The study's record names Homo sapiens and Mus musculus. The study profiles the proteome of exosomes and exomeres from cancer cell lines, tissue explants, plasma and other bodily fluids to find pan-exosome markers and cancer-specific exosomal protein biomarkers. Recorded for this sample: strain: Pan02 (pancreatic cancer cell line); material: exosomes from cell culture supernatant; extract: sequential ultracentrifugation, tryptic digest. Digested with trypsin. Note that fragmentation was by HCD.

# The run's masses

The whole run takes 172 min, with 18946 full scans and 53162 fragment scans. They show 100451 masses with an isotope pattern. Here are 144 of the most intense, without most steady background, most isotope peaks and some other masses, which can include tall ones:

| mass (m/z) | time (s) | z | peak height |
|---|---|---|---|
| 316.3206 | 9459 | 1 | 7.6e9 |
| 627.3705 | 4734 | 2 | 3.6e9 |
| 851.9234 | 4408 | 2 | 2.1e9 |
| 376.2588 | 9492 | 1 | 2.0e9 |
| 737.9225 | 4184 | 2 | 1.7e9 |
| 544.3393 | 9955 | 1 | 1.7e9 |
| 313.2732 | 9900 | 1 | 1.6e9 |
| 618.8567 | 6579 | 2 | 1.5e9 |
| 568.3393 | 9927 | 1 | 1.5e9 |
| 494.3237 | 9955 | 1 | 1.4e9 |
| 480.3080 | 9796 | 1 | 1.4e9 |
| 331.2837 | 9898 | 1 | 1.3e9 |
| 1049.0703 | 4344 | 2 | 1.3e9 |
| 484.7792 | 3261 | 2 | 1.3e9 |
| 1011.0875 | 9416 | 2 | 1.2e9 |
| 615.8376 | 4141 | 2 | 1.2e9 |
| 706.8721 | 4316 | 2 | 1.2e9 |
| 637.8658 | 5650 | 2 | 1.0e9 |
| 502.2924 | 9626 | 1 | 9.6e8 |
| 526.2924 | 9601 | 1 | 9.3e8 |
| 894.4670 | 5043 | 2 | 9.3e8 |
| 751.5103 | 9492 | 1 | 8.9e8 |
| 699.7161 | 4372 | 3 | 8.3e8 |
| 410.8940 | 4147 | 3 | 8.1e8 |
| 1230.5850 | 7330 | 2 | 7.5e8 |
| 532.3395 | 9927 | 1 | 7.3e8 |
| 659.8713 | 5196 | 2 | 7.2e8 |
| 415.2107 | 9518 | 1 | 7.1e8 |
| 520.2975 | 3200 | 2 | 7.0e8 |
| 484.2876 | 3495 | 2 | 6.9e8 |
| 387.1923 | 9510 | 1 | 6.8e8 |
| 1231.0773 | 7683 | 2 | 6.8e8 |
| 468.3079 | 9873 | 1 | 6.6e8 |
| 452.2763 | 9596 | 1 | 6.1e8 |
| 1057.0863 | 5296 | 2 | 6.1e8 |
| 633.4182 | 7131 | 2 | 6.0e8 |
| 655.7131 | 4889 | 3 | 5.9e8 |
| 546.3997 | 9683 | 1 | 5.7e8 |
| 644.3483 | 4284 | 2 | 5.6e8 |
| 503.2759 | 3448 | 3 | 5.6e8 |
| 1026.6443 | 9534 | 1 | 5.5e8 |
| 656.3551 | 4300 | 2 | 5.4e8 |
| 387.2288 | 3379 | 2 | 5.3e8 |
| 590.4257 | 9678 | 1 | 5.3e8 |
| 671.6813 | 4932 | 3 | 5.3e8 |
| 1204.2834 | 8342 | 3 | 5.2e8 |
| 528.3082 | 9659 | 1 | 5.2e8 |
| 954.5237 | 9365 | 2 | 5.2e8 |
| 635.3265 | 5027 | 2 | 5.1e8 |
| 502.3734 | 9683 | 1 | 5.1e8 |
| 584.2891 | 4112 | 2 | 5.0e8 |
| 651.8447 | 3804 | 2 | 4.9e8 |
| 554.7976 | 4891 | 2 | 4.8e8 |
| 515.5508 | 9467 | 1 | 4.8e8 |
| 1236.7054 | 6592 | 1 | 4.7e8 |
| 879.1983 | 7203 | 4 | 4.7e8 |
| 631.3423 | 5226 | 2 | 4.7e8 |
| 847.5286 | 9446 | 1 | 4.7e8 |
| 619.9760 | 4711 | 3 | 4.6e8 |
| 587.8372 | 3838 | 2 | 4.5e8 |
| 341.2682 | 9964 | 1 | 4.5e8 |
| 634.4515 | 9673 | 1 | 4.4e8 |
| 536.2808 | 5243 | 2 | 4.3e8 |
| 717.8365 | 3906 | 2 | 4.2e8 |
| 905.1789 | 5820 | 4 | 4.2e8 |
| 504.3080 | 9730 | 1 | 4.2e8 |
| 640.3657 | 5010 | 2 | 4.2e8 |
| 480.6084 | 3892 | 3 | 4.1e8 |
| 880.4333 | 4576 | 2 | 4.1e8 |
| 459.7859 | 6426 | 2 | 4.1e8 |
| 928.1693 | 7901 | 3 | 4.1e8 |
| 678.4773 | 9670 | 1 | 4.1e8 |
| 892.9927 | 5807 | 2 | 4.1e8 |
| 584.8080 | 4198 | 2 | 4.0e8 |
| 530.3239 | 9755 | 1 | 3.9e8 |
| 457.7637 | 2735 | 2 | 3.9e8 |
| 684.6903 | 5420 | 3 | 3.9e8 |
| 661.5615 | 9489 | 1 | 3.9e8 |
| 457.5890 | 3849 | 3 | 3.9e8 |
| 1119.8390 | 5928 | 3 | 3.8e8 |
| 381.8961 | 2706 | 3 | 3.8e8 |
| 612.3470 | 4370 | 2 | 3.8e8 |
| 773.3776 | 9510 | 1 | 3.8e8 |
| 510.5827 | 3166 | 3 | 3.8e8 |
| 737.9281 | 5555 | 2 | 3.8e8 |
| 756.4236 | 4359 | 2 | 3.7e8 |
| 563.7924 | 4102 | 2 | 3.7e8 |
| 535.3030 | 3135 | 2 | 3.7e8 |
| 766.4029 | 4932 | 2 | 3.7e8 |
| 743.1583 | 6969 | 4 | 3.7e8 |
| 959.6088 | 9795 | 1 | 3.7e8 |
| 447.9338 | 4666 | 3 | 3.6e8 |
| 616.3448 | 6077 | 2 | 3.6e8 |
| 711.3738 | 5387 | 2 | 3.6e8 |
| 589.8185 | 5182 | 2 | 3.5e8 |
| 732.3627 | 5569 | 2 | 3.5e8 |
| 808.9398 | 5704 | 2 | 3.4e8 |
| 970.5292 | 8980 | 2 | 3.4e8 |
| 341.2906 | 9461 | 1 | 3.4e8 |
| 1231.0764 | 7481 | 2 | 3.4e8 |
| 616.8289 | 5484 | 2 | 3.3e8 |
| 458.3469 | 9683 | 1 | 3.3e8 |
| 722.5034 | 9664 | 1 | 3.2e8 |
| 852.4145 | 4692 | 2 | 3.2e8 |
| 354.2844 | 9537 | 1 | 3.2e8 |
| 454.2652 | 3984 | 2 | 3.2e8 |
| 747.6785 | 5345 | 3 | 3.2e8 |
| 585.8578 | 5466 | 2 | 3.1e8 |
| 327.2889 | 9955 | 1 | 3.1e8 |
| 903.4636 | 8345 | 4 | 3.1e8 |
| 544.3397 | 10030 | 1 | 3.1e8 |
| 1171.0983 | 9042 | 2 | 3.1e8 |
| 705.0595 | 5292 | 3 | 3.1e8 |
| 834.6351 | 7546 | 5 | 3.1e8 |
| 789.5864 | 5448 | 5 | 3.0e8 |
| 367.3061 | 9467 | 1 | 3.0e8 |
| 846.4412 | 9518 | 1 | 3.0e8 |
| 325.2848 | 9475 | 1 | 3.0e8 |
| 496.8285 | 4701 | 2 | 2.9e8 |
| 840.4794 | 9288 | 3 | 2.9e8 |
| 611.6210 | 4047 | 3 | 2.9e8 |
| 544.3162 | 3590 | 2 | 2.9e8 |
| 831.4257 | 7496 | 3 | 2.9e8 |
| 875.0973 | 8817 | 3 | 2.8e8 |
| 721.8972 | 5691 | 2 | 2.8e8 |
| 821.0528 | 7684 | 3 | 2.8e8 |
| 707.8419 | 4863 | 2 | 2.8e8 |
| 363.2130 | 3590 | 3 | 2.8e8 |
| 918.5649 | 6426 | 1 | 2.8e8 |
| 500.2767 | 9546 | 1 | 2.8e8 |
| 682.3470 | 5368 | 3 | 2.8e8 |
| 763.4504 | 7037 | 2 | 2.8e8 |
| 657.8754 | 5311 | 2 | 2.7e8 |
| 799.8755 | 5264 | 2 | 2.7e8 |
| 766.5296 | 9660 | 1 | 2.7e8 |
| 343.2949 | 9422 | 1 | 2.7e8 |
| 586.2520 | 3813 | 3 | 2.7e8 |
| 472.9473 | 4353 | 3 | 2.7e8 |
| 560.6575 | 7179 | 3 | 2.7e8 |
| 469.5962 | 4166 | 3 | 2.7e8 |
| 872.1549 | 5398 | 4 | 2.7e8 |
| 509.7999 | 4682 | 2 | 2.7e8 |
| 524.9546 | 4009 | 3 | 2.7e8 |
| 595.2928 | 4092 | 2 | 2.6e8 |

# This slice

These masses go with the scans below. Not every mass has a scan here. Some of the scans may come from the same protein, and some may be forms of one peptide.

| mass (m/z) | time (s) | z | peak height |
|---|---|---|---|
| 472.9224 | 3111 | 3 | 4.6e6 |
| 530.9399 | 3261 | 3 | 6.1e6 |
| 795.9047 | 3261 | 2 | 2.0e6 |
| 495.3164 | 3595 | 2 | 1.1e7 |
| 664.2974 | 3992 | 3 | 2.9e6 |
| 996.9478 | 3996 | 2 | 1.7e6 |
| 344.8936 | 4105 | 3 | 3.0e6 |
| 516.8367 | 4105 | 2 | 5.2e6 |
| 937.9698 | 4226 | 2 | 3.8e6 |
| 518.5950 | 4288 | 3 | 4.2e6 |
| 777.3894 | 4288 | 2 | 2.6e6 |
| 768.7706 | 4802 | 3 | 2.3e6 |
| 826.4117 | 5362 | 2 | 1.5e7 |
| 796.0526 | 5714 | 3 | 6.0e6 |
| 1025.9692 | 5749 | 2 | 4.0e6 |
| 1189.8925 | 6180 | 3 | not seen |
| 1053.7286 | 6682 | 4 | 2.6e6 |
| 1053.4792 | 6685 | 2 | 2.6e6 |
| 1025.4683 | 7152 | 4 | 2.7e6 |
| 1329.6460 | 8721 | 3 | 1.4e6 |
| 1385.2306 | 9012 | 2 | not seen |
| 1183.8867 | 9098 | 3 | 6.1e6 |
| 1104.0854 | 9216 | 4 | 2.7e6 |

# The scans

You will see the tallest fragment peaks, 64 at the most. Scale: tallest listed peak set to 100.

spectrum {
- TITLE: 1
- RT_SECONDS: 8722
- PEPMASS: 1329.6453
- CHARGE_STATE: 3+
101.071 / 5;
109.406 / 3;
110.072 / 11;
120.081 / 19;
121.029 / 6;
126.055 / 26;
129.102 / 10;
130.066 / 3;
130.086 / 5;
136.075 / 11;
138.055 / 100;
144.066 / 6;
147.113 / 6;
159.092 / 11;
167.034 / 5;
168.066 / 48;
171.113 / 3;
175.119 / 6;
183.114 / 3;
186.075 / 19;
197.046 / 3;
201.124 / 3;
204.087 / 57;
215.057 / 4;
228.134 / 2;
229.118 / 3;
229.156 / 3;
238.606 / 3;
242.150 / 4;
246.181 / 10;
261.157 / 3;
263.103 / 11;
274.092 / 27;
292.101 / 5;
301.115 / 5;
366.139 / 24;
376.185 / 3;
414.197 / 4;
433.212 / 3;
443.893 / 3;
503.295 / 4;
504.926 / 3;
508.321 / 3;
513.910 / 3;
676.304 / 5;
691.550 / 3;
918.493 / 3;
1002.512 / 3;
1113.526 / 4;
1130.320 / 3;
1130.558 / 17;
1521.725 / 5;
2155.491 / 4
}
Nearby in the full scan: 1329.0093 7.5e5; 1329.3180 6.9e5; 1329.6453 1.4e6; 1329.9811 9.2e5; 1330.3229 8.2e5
Best hit: FDLGQDVIDFTGHALALYRTDDYLDQPC(+57.02)LETINR picked at isotope +2 (90%)
Peak labels:
101.071: Q immonium
110.072: H immonium
120.081: F immonium
136.075: Y immonium
175.119: y1
263.103: b2
376.185: b3
433.212: b4
503.295: y4
676.304: b6
1002.512: y8
1113.526: y9-NH3
1130.558: y9
1521.725: y12

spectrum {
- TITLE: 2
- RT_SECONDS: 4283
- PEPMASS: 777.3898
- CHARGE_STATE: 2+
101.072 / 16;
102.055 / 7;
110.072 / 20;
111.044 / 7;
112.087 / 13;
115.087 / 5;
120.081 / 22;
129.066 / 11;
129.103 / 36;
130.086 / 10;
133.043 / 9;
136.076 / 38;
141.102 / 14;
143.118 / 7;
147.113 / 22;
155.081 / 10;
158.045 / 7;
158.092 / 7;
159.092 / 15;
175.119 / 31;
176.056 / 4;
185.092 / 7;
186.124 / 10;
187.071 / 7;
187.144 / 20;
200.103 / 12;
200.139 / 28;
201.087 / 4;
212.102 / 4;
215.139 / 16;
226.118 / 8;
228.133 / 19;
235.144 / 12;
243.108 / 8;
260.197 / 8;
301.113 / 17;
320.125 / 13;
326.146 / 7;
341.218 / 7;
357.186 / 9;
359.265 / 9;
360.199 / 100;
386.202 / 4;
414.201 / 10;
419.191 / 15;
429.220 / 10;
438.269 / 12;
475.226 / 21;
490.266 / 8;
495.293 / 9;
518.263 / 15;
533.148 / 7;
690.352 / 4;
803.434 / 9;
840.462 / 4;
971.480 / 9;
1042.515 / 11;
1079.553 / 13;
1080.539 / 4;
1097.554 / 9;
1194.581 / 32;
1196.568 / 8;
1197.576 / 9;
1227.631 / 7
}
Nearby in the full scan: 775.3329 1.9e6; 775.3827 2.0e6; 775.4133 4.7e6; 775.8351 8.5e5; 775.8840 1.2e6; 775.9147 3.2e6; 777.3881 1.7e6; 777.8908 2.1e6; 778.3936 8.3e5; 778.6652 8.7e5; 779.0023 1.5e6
Best hit: RAEGLYLFEN(+0.98)GQR (99%)
Peak labels:
101.072: Q immonium
102.055: E immonium
112.087: R-NH3 immonium
120.081: F immonium
136.076: Y immonium
158.092: y1-NH3
175.119: y1
301.113: internal-N(+0.98)GQ
357.186: b3
360.199: y3
475.226: y4
690.352: b6
803.434: b7
1079.553: b9
1194.581: b10
1197.576: y10

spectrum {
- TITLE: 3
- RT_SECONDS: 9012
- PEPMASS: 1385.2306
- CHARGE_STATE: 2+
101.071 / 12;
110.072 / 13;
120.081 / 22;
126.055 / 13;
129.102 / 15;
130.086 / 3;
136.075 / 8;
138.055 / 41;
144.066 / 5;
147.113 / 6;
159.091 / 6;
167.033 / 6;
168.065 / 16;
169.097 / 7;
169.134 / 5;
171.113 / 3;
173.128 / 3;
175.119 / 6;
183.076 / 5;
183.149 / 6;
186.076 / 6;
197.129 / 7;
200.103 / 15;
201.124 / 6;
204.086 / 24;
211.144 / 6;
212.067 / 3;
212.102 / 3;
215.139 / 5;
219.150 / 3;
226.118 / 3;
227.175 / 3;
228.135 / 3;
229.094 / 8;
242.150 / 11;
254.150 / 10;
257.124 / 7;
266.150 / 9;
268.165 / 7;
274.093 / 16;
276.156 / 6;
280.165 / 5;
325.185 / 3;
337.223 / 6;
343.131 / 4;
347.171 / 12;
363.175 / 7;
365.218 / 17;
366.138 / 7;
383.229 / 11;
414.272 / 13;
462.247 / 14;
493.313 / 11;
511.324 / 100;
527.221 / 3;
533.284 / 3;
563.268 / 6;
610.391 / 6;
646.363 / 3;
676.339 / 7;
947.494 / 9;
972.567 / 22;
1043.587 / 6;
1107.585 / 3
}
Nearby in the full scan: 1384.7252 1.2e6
Best hit: GTLQQFVDNFFQSVLAPGHAVPPAVK picked at isotope +2 (35%); GTLQQ(+0.98)FVDNFFQSVLAPGHAVPPAVK picked at isotope +1 (10%); GTLQ(+0.98)QFVDNFFQSVLAPGHAVPPAVK picked at isotope +1 (10%); other (45%)
Deamidation and a 13C precursor both add about 1 Da.
Peak labels, taking the likeliest candidate:
101.071: Q immonium
110.072: H immonium
120.081: F immonium
129.102: y1-H2O
130.086: y1-NH3
147.113: y1
226.118: internal-APG
254.150: b3-H2O
266.150: internal-PPA
268.165: internal-AVP
363.175: internal-APGH
365.218: internal-AVPP
414.272: y4
462.247: internal-PGHAV
511.324: y5
610.391: y6
972.567: y10
1043.587: y11

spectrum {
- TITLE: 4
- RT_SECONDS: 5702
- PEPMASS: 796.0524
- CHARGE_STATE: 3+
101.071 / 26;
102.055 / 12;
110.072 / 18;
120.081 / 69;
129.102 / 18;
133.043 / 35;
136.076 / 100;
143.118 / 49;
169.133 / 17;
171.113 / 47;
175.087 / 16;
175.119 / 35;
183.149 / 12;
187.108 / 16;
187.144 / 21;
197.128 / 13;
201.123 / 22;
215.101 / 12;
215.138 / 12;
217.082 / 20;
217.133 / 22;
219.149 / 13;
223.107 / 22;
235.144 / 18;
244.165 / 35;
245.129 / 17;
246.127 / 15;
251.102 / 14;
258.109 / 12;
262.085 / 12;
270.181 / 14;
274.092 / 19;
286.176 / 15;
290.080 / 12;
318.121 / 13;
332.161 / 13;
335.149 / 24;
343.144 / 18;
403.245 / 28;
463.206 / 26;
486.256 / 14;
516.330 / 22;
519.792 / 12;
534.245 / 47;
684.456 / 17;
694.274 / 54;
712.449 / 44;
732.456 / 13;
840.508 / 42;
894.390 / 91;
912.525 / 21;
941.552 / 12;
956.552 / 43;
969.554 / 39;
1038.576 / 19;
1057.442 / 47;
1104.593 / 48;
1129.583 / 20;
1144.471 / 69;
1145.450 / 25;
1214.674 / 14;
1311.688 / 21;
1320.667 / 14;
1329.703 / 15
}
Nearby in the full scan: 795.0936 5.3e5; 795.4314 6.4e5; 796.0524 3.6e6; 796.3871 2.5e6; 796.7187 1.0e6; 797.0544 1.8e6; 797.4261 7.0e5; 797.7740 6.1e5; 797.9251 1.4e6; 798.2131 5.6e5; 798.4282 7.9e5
Best hit: VFRLPVQEC(+57.02)LSYVTC(+57.02)AQC(+57.02)R (99%)
Peak labels:
101.071: Q immonium
102.055: E immonium
120.081: F immonium
133.043: C(cam) immonium
136.076: Y immonium
169.133: internal-PV-CO
175.119: y1
197.128: internal-PV
201.123: internal-LS
219.149: a2
223.107: internal-SY-CO
251.102: internal-SY
258.109: internal-QE
262.085: internal-TC(+57.02)
290.080: internal-EC(+57.02)
318.121: y2-NH3
335.149: y2
403.245: b3
463.206: y3
516.330: b4
534.245: y4
684.456: a6
694.274: y5
712.449: b6
840.508: b7
894.390: y7
941.552: a8
969.554: b8
1057.442: y8
1129.583: b9
1311.688: b11-H2O
1329.703: b11

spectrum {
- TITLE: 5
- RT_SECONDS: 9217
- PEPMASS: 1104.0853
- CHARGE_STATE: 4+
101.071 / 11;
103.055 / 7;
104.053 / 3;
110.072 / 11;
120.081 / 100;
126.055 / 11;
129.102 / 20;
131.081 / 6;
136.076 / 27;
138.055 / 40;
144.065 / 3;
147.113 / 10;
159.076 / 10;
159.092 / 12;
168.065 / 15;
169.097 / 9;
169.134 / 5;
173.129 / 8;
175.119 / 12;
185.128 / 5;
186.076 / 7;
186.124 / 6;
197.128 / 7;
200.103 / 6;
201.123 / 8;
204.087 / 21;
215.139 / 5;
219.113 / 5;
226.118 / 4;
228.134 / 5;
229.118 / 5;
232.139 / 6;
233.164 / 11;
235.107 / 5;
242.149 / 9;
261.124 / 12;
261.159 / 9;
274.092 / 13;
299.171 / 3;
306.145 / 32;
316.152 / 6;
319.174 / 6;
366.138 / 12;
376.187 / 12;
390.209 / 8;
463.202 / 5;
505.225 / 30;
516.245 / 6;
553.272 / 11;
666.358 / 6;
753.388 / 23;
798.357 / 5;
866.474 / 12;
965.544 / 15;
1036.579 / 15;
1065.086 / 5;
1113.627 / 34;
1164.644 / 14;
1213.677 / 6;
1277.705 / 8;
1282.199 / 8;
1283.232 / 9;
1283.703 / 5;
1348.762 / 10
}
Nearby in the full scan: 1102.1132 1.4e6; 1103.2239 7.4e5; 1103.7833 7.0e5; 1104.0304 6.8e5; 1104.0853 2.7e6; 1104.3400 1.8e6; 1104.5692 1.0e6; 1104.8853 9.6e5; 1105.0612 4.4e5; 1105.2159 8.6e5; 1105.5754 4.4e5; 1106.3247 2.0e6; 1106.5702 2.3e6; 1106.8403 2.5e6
Best hit: SAFLDSSTLQLFFDLYHSIPPSFSPLVLSC(+57.02)LVQIASVRR picked at isotope +2 (60%); other (40%)
Peak labels:
101.071: Q immonium
110.072: H immonium
120.081: F immonium
131.081: a2
136.076: Y immonium
159.076: b2
175.119: y1
306.145: b3
316.152: internal-LDS
376.187: internal-FLD
516.245: b5-H2O
1065.086: y19^2+
1113.627: y20^2+
1213.677: y22^2+
1282.199: y23^2+

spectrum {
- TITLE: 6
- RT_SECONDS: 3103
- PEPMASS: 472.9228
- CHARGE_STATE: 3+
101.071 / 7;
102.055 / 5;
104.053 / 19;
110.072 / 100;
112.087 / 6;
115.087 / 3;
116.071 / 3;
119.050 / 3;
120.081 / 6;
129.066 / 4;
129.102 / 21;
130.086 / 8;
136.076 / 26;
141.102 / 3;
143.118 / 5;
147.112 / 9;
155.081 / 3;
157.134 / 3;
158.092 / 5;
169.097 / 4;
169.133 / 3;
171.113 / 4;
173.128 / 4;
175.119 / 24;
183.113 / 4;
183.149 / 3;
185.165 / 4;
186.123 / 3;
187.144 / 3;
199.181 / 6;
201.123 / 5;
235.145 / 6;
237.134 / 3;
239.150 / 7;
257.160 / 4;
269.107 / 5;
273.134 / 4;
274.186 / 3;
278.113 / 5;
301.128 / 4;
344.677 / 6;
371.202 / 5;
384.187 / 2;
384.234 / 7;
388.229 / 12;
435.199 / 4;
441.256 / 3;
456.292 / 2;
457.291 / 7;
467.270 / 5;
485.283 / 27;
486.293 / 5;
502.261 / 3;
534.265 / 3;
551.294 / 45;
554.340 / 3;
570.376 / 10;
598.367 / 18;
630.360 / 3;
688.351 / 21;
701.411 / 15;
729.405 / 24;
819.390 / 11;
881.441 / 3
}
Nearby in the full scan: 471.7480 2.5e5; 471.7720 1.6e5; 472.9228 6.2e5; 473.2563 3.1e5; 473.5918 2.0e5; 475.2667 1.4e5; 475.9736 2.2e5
Best hit: RINTLMHYNVR (99%)
Peak labels:
104.053: M immonium
110.072: H immonium
112.087: R-NH3 immonium
136.076: Y immonium
158.092: y1-NH3
175.119: y1
257.160: y2-NH3
269.107: internal-MH
273.134: internal-HY-CO
274.186: y2
278.113: internal-YN
301.128: internal-HY
344.677: y5^2+
371.202: y3-NH3
384.234: b3
388.229: y3
457.291: a4
467.270: b4-H2O
485.283: b4
534.265: y4-NH3
551.294: y4
598.367: b5
688.351: y5
701.411: a6
729.405: b6
819.390: y6

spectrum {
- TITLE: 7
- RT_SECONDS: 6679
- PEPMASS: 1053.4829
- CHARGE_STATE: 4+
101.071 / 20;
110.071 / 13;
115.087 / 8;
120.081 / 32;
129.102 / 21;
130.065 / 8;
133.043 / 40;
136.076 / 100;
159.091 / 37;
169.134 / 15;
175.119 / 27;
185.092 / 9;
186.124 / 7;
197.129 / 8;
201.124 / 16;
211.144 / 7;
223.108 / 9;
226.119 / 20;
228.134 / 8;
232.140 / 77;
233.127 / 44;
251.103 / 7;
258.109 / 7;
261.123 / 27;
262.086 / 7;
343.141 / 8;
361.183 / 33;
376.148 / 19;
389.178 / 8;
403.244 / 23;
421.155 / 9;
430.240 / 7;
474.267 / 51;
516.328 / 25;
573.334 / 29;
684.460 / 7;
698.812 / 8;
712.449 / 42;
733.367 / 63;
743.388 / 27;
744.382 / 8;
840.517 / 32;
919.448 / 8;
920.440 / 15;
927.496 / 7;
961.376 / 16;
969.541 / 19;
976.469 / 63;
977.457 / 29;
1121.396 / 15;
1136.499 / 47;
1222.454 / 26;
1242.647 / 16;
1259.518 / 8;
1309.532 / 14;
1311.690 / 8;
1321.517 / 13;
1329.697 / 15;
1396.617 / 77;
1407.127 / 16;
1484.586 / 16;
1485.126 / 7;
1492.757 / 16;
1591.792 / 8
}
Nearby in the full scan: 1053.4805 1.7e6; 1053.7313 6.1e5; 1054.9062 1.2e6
Best hit: VFRLPVQEC(+57.02)LSYVTC(+57.02)AQC(+57.02)RDSQDPYC(+57.02)GWC(+57.02)VIEGR picked at isotope +2 (99%)
Peak labels:
101.071: Q immonium
120.081: F immonium
133.043: C(cam) immonium
136.076: Y immonium
159.091: W immonium
169.134: internal-PV-CO
175.119: y1
197.129: internal-PV
201.124: internal-LS
211.144: internal-LP
223.108: internal-SY-CO
228.134: internal-VQ
232.140: y2
233.127: internal-PY-CO
251.103: internal-SY
258.109: internal-QE
261.123: internal-PY
262.086: internal-TC(+57.02)
361.183: y3
376.148: internal-DPY
403.244: b3
421.155: internal-PYC(+57.02)
474.267: y4
516.328: b4
573.334: y5
684.460: a6
698.812: y11^2+
712.449: b6
733.367: y6
840.517: b7
919.448: y7
969.541: b8
976.469: y8
1136.499: y9
1242.647: b10
1309.532: y21^2+
1311.690: b11-H2O
1329.697: b11
1396.617: y11
1407.127: b23^2+
1492.757: b12

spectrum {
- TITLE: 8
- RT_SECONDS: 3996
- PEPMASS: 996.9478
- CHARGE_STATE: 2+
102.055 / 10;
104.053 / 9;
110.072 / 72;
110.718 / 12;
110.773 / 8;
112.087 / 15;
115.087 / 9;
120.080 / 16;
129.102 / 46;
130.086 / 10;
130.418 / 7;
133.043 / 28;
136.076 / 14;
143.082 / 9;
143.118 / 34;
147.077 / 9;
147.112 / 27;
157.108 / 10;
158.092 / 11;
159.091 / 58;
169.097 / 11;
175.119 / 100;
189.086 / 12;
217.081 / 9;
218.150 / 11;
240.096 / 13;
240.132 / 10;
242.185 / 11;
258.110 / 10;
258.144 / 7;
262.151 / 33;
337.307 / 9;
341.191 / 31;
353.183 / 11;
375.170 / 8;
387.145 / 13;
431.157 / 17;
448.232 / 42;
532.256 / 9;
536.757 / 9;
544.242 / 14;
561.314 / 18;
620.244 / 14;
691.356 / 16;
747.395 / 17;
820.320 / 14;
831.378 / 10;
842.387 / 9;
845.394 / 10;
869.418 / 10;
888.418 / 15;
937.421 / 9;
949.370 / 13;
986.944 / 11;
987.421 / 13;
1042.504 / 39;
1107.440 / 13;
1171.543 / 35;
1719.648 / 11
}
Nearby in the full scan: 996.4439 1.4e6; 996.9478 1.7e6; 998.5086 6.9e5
Best hit: SEC(+57.02)SRAEETGHWLWSR picked at isotope +2 (99%)
Peak labels:
102.055: E immonium
110.072: H immonium
112.087: R-NH3 immonium
133.043: C(cam) immonium
157.108: y1-H2O
158.092: y1-NH3
159.091: W immonium
175.119: y1
189.086: a2
217.081: b2
262.151: y2
448.232: y3
561.314: y4
620.244: b5
747.395: y5
820.320: b7
949.370: b8
986.944: p-H2O^2+
987.421: p-NH3^2+
1042.504: y8
1107.440: b10
1171.543: y9

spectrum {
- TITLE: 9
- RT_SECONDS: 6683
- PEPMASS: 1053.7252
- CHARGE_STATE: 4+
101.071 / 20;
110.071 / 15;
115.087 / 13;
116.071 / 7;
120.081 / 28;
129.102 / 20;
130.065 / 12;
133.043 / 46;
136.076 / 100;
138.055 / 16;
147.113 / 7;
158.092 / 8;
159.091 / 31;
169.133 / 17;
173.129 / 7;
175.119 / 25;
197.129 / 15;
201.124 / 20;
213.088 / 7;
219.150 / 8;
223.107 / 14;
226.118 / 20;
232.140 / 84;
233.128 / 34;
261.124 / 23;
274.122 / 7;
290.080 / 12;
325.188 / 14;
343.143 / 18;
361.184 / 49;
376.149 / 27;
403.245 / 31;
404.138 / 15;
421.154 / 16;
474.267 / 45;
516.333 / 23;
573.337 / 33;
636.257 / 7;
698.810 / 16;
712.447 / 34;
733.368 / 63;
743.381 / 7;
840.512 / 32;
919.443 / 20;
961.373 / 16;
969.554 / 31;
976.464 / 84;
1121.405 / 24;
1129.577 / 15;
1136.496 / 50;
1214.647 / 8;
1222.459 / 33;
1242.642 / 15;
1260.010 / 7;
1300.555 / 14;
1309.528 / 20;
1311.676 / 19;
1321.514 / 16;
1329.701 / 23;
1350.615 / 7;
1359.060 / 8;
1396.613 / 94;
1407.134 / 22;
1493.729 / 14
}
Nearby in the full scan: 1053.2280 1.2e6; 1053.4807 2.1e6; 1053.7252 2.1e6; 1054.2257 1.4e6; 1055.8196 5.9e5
Best hit: VFRLPVQEC(+57.02)LSYVTC(+57.02)AQC(+57.02)RDSQDPYC(+57.02)GWC(+57.02)VIEGR picked at isotope +3 (99%)
Peak labels:
101.071: Q immonium
120.081: F immonium
133.043: C(cam) immonium
136.076: Y immonium
158.092: y1-NH3
159.091: W immonium
169.133: internal-PV-CO
173.129: internal-LS-CO
175.119: y1
197.129: internal-PV
201.124: internal-LS
213.088: internal-DP
219.150: a2
232.140: y2
233.128: internal-PY-CO
261.124: internal-PY
274.122: internal-C(+57.02)L
290.080: internal-EC(+57.02)
325.188: internal-PVQ
361.184: y3
376.149: internal-DPY
403.245: b3
404.138: internal-C(+57.02)GW
421.154: internal-PYC(+57.02)
474.267: y4
516.333: b4
573.337: y5
698.810: y11^2+
712.447: b6
733.368: y6
840.512: b7
919.443: y7
969.554: b8
976.464: y8
1129.577: b9
1136.496: y9
1242.642: b10
1300.555: y21-H2O^2+
1309.528: y21^2+
1311.676: b11-H2O
1329.701: b11
1359.060: y22^2+
1396.613: y11
1407.134: b23^2+

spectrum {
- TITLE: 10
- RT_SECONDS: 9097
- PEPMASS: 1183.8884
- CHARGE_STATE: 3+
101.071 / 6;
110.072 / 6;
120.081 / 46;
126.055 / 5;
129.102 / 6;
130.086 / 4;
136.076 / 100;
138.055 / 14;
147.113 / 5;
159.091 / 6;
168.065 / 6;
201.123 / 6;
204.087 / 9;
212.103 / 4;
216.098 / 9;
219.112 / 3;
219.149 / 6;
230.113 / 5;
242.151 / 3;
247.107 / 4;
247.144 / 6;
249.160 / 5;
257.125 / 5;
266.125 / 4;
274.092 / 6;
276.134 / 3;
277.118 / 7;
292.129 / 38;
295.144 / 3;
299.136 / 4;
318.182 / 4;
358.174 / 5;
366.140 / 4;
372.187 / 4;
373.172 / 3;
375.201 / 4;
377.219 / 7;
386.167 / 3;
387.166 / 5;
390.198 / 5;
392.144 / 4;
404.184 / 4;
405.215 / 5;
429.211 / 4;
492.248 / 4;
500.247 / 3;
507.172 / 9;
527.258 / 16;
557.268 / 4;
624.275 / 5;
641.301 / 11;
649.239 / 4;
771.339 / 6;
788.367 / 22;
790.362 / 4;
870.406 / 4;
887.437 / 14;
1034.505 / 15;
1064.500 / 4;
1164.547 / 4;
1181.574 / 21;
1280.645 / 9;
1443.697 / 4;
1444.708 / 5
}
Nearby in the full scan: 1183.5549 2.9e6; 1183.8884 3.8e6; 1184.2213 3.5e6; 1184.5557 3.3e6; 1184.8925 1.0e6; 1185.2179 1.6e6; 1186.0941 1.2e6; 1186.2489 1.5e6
Best hit: AGYLSTNTQQFVAAFEDDFYVFFVFNHQDK picked at isotope +1 (90%)
Peak labels:
101.071: a2
110.072: H immonium
120.081: F immonium
129.102: y1-H2O
130.086: y1-NH3
136.076: Y immonium
147.113: y1
201.123: internal-LS
212.103: internal-TQ-H2O
216.098: internal-TN
219.112: internal-AF
219.149: internal-FV-CO
230.113: internal-TQ
242.151: internal-VAA
247.144: internal-FV
257.125: internal-QQ
266.125: internal-HQ
276.134: internal-QF
277.118: internal-FE
292.129: b3
295.144: internal-FF
318.182: internal-FVA
358.174: internal-TQQ
372.187: y3-H2O
373.172: y3-NH3
375.201: internal-QFV
377.219: a4
390.198: y3
392.144: internal-FED
405.215: b4
492.248: b5
507.172: internal-FEDD
527.258: y4
624.275: y5-NH3
641.301: y5
771.339: y6-NH3
788.367: y6
870.406: y7-NH3
887.437: y7
1034.505: y8
1064.500: b10
1164.547: y9-NH3
1181.574: y9
1280.645: y10
1443.697: y11
1444.708: y11 isotope

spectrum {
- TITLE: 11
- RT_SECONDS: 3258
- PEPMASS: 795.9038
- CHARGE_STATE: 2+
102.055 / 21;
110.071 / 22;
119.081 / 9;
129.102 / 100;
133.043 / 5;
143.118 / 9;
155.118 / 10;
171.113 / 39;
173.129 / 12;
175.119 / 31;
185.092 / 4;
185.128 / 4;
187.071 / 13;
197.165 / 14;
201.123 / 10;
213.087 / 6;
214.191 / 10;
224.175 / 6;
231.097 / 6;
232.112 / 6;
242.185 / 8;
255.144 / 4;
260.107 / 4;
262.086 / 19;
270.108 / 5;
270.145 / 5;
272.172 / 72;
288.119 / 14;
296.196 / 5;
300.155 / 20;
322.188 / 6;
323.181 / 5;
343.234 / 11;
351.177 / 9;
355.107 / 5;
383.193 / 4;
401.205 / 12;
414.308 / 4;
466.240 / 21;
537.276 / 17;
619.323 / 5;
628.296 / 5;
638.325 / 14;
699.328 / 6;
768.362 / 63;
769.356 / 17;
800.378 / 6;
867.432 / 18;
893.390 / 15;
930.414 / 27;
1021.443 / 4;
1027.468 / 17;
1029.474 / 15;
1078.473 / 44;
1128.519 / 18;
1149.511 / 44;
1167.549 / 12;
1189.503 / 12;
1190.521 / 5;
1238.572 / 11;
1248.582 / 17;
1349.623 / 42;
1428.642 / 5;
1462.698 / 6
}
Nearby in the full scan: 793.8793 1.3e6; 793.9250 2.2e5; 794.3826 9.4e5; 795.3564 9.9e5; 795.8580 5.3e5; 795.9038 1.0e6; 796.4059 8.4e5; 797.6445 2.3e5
Best hit: KITVAGQNC(+57.02)AFEPR (99%)
Peak labels:
102.055: E immonium
133.043: C(cam) immonium
175.119: y1
214.191: a2
224.175: b2-H2O
242.185: b2
255.144: y2-NH3
272.172: y2
343.234: b3
619.323: y5
893.390: y7
1021.443: y8
1078.473: y9
1149.511: y10
1248.582: y11
1349.623: y12
1462.698: y13

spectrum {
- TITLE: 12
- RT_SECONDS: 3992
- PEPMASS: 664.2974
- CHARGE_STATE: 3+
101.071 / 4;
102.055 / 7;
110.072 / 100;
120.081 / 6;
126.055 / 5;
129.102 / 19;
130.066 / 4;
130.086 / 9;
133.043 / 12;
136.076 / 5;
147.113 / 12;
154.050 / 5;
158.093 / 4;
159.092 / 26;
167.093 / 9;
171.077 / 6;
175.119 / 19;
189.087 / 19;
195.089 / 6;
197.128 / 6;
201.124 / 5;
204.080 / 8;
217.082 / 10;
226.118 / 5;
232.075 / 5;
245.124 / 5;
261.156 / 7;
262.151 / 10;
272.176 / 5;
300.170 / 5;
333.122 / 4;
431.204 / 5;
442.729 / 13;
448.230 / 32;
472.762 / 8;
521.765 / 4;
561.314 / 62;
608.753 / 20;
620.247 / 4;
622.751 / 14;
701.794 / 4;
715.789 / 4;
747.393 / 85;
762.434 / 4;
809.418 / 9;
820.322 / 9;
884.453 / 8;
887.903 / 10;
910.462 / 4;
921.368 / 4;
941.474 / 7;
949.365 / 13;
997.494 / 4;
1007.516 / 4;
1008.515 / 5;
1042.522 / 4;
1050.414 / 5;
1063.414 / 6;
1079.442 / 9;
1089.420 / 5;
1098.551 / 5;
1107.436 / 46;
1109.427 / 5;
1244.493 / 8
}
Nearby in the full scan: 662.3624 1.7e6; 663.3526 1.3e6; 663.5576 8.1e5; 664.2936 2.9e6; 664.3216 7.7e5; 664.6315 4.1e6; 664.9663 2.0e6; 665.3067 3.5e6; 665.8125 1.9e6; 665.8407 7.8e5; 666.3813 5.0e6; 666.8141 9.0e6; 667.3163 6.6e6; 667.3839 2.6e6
Best hit: SEC(+57.02)SRAEETGHWLWSR (99%)
Peak labels:
102.055: E immonium
110.072: H immonium
133.043: C(cam) immonium
158.093: y1-NH3
159.092: W immonium
167.093: internal-GH-CO
175.119: y1
189.087: a2
195.089: internal-GH
217.082: b2
245.124: y2-NH3
262.151: y2
272.176: internal-WL-CO
300.170: internal-WL
431.204: y3-NH3
442.729: y6^2+
448.230: y3
521.765: y8^2+
561.314: y4
620.247: b5
622.751: b11^2+
715.789: b12^2+
747.393: y5
820.322: b7
884.453: y6
887.903: y14^2+
921.368: a8
941.474: y7
949.365: b8
1042.522: y8
1050.414: b9
1079.442: a10
1089.420: b10-H2O
1107.436: b10
1244.493: b11

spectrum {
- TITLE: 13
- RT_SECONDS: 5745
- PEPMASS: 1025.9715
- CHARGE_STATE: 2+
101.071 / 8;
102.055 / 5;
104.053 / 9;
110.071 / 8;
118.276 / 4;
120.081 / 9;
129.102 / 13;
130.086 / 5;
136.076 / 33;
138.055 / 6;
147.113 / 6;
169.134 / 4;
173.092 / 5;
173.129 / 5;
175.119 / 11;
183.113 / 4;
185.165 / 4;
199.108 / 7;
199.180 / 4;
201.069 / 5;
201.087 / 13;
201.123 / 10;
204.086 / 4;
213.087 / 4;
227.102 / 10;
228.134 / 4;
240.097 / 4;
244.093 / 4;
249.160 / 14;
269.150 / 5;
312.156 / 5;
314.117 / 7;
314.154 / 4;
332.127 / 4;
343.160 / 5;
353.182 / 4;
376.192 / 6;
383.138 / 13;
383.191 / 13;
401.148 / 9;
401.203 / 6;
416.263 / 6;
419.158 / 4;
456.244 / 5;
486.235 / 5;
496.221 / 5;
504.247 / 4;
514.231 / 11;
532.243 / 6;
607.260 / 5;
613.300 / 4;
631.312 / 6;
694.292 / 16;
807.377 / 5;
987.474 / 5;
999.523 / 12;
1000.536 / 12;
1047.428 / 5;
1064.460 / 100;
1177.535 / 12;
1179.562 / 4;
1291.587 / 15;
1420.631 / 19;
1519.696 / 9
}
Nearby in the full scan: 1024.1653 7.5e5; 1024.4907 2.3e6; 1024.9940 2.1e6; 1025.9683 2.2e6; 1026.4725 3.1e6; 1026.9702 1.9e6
Best hit: EAMSLVENLPC(+57.02)ISC(+57.02)ASNR (99%)
Peak labels:
102.055: a1
104.053: M immonium
173.092: a2
173.129: internal-SL-CO
175.119: y1
183.113: internal-SL-H2O
201.087: b2
201.123: internal-SL
228.134: internal-NL
244.093: internal-EN
314.117: b3-H2O
332.127: b3
343.160: internal-VEN
376.192: y3
401.148: b4-H2O
419.158: b4
456.244: internal-LVEN
504.247: a5
514.231: b5-H2O
532.243: b5
607.260: y5
613.300: b6-H2O
631.312: b6
694.292: y6
807.377: y7
987.474: b9
1047.428: y9-NH3
1064.460: y9
1177.535: y10
1291.587: y11
1420.631: y12
1519.696: y13

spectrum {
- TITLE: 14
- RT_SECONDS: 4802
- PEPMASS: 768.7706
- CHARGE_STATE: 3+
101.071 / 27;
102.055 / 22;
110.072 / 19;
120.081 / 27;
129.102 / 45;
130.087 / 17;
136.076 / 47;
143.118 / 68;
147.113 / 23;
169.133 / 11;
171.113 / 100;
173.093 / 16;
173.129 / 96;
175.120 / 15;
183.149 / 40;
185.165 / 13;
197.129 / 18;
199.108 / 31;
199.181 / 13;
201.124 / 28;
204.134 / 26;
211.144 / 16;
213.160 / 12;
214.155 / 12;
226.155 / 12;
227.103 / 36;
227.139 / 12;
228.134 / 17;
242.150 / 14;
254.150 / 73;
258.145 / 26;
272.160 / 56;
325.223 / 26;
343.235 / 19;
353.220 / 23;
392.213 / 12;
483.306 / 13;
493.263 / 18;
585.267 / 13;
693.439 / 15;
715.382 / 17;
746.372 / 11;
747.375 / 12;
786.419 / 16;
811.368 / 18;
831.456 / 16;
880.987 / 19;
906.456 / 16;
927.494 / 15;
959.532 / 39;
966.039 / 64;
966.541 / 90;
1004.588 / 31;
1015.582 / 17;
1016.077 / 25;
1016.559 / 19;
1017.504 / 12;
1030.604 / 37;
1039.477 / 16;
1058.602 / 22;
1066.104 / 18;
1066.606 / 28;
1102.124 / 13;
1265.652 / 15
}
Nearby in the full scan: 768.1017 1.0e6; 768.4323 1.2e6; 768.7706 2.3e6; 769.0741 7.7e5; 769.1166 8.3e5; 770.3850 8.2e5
Best hit: VATVGLVTSTRPDGERVLFVGK picked at isotope +3 (90%)
Peak labels:
102.055: E immonium
120.081: F immonium
129.102: y1-H2O
130.087: y1-NH3
143.118: a2
147.113: y1
171.113: b2
204.134: y2
254.150: b3-H2O
258.145: internal-TVG
272.160: b3
353.220: b4-H2O
831.456: y15^2+
880.987: y16^2+
966.039: y18^2+
966.541: y18^2+ isotope
1004.588: y9
1015.582: y19^2+
1016.077: y19^2+ isotope
1066.104: y20^2+
1066.606: y20^2+ isotope

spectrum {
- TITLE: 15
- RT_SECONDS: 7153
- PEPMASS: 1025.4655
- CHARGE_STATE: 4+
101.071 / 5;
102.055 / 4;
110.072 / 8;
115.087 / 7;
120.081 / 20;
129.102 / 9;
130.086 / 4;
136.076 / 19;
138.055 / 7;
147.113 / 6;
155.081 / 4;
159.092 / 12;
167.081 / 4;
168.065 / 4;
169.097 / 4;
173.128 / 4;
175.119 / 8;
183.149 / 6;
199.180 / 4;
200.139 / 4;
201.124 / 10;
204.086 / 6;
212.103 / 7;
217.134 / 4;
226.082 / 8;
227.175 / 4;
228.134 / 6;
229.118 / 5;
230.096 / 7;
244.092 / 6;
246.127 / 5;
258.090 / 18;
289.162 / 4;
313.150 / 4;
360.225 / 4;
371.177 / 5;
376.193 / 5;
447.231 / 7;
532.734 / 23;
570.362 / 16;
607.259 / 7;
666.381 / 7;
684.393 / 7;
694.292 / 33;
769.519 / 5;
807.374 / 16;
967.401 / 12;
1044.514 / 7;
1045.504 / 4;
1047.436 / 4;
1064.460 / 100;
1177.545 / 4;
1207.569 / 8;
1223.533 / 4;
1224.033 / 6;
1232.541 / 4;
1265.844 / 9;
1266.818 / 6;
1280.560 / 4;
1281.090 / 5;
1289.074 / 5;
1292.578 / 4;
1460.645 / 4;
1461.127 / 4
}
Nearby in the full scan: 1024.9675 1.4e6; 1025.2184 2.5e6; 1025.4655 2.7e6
Best hit: SGSVFLTSHQYPFYDC(+57.02)REAMSLVEN(+0.98)LPC(+57.02)ISC(+57.02)ASNR picked at isotope +2 (85%); SGSVFLTSHQYPFYDC(+57.02)REAMSLVENLPC(+57.02)ISC(+57.02)ASNR picked at isotope +3 (5%)
Deamidation and a 13C precursor both add about 1 Da.
Peak labels, taking the likeliest candidate:
101.071: Q immonium
102.055: E immonium
110.072: H immonium
120.081: F immonium
136.076: Y immonium
173.128: internal-SL-CO
175.119: y1
201.124: internal-SL
229.118: internal-VE
230.096: internal-PC(+57.02)-CO
258.090: internal-PC(+57.02)
289.162: y2
313.150: b4-H2O
360.225: internal-VFL
371.177: internal-LPC(+57.02)
376.193: y3
447.231: y4
532.734: y9^2+
607.259: y5
694.292: y6
807.374: y7
967.401: y8
1044.514: b10
1047.436: y9-NH3
1064.460: y9
1177.545: y10
1207.569: b11
1223.533: b21-H2O^2+
1224.033: b21-NH3^2+
1232.541: b21^2+
1280.560: b22-NH3^2+
1289.074: b22^2+
1292.578: y11
1460.645: b25^2+

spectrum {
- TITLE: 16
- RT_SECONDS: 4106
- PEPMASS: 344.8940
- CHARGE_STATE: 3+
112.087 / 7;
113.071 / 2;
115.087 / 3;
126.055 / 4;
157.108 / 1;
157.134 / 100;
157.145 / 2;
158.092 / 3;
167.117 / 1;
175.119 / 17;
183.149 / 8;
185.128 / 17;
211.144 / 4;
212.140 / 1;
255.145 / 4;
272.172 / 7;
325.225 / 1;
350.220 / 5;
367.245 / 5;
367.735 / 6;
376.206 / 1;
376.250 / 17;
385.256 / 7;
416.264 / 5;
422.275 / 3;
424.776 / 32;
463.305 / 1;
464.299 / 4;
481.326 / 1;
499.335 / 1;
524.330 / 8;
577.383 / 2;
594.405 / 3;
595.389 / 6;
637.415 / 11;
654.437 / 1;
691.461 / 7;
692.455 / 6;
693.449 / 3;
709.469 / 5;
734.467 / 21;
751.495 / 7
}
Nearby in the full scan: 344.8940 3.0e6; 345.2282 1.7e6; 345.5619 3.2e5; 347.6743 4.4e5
Best hit: ALPPLRLPR (99%)
Peak labels:
112.087: R-NH3 immonium
157.108: y1-H2O
157.134: a2
158.092: y1-NH3
167.117: b2-H2O
175.119: y1
183.149: internal-LP-CO
185.128: b2
211.144: internal-LP
255.145: y2-NH3
272.172: y2
367.245: y3-H2O
367.735: y6-NH3^2+
376.250: y6^2+
385.256: y3
416.264: y7-NH3^2+
424.776: y7^2+
464.299: internal-PPLR
524.330: y4-NH3
577.383: internal-PPLRL
637.415: y5-NH3
654.437: y5
734.467: y6-NH3
751.495: y6

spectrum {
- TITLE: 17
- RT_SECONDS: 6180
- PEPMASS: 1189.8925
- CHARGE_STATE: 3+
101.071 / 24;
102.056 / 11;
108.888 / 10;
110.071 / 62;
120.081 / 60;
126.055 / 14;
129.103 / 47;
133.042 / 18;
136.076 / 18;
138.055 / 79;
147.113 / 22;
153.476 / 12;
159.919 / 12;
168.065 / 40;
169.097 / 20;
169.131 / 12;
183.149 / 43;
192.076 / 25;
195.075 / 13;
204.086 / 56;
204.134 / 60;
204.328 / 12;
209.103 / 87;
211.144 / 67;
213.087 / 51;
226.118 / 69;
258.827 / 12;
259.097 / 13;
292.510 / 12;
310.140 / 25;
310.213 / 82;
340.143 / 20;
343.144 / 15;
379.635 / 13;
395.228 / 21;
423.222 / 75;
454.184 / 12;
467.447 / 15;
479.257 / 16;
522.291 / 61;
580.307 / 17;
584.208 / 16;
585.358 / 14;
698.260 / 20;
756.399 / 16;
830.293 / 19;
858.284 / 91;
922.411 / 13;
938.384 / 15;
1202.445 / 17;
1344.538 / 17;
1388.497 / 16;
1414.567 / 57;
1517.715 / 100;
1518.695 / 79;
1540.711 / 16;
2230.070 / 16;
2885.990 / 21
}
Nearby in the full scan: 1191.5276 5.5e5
Best hit: AHMEDNC(+57.02)PQFLAPDPLVIPMNHETEVTFQGK picked at isotope +2 (85%); other (15%)
Peak labels:
101.071: Q immonium
102.056: E immonium
110.071: H immonium
120.081: F immonium
129.103: y1-H2O
133.042: C(cam) immonium
147.113: y1
204.134: y2
209.103: b2
310.140: internal-PDP
310.213: internal-PLV
340.143: b3
343.144: internal-PMN
423.222: internal-PDPL
479.257: y4
522.291: internal-PDPLV
580.307: y5
584.208: b5
698.260: b6
830.293: a7
858.284: b7
1414.567: b12
1517.715: y13
1540.711: y27-NH3^2+

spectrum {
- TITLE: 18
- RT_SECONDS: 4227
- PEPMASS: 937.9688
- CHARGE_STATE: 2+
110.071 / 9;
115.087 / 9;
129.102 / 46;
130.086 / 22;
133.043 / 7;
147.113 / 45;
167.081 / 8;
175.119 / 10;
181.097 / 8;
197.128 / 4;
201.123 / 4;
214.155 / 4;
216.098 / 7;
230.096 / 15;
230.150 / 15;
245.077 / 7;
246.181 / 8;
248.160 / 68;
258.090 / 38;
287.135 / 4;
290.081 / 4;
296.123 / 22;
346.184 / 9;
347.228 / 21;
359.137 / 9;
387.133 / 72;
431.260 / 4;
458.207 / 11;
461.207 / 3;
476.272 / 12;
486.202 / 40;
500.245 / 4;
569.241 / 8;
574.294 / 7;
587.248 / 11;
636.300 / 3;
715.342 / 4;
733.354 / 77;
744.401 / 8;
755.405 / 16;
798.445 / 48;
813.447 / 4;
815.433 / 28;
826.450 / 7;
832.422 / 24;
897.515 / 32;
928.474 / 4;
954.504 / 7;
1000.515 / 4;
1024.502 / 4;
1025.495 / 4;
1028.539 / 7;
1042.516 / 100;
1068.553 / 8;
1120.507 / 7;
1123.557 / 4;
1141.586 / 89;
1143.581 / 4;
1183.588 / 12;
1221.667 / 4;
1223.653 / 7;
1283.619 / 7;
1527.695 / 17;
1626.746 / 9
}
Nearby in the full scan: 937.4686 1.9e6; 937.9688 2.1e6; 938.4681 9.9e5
Best hit: EDVRVTLNDVPC(+57.02)EVTK picked at isotope +1 (99%)
Peak labels:
129.102: y1-H2O
130.086: y1-NH3
133.043: C(cam) immonium
147.113: y1
197.128: internal-VP
201.123: internal-VT
230.096: internal-PC(+57.02)-CO
230.150: y2-H2O
245.077: b2
248.160: y2
258.090: internal-PC(+57.02)
290.081: internal-C(+57.02)E
347.228: y3
387.133: internal-PC(+57.02)E
476.272: y4
486.202: internal-VPC(+57.02)E
500.245: b4
587.248: internal-PC(+57.02)EVT
636.300: y5
715.342: y6-H2O
733.354: y6
813.447: b7
815.433: y14^2+
832.422: y7
1024.502: b9-H2O
1025.495: b9-NH3
1042.516: b9
1141.586: b10
1527.695: b13

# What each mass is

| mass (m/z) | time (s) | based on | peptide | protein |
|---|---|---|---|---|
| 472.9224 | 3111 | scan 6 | RINTLMHYNVR | Plxnb2 |
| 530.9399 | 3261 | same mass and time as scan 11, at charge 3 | KITVAGQNC(+57.02)AFEPR | Plxnb2 |
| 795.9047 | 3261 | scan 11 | KITVAGQNC(+57.02)AFEPR | Plxnb2 |
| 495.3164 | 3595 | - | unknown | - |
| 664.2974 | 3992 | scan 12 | SEC(+57.02)SRAEETGHWLWSR | Plxnb2 |
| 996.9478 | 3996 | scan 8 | SEC(+57.02)SRAEETGHWLWSR picked at isotope +2 | Plxnb2 |
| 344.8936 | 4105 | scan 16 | ALPPLRLPR | VASN |
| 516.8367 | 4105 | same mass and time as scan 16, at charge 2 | ALPPLRLPR | VASN |
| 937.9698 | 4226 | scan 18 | EDVRVTLNDVPC(+57.02)EVTK picked at isotope +1 | Plxnb2 |
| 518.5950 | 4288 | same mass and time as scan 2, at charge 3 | RAEGLYLFEN(+0.98)GQR | CLEC11A |
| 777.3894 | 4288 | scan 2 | RAEGLYLFEN(+0.98)GQR | CLEC11A |
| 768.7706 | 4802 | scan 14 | VATVGLVTSTRPDGERVLFVGK picked at isotope +3 | Plxnb2 |
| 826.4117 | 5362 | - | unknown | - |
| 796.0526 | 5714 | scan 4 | VFRLPVQEC(+57.02)LSYVTC(+57.02)AQC(+57.02)R | Plxnb2 |
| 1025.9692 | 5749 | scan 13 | EAMSLVENLPC(+57.02)ISC(+57.02)ASNR | Plxnb2 |
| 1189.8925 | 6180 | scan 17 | AHMEDNC(+57.02)PQFLAPDPLVIPMNHETEVTFQGK picked at isotope +2 | Plxnb2 |
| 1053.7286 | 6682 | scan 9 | VFRLPVQEC(+57.02)LSYVTC(+57.02)AQC(+57.02)RDSQDPYC(+57.02)GWC(+57.02)VIEGR picked at isotope +3 | Plxnb2 |
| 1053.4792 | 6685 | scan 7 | VFRLPVQEC(+57.02)LSYVTC(+57.02)AQC(+57.02)RDSQDPYC(+57.02)GWC(+57.02)VIEGR picked at isotope +2 | Plxnb2 |
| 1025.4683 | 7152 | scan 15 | SGSVFLTSHQYPFYDC(+57.02)REAMSLVEN(+0.98)LPC(+57.02)ISC(+57.02)ASNR picked at isotope +2 | Plxnb2 |
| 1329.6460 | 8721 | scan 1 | FDLGQDVIDFTGHALALYRTDDYLDQPC(+57.02)LETINR picked at isotope +2 | Gdi1 |
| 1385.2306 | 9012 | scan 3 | GTLQQFVDNFFQSVLAPGHAVPPAVK picked at isotope +2 (only a guess) | Plxnb2, if the peptide is right |
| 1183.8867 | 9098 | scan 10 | AGYLSTNTQQFVAAFEDDFYVFFVFNHQDK picked at isotope +1 | Plxnb2 |
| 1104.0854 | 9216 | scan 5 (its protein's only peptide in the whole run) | SAFLDSSTLQLFFDLYHSIPPSFSPLVLSC(+57.02)LVQIASVRR picked at isotope +2 (uncertain) | Xpo7, if the peptide is right (rests on one peptide) |

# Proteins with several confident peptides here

- Scans 4, 6, 7, 8, 9, 10, 11, 12, 13, 14, 15, 17 and 18: 11 peptides of Plexin-B2 (Plxnb2, B2RXS4). These scans cover residues 151-172, 208-237, 463-496, 501-516, 602-636, 662-692, 840-853, 929-944 and 1545-1555 of its 1842 residues. Scan 3 may belong here too.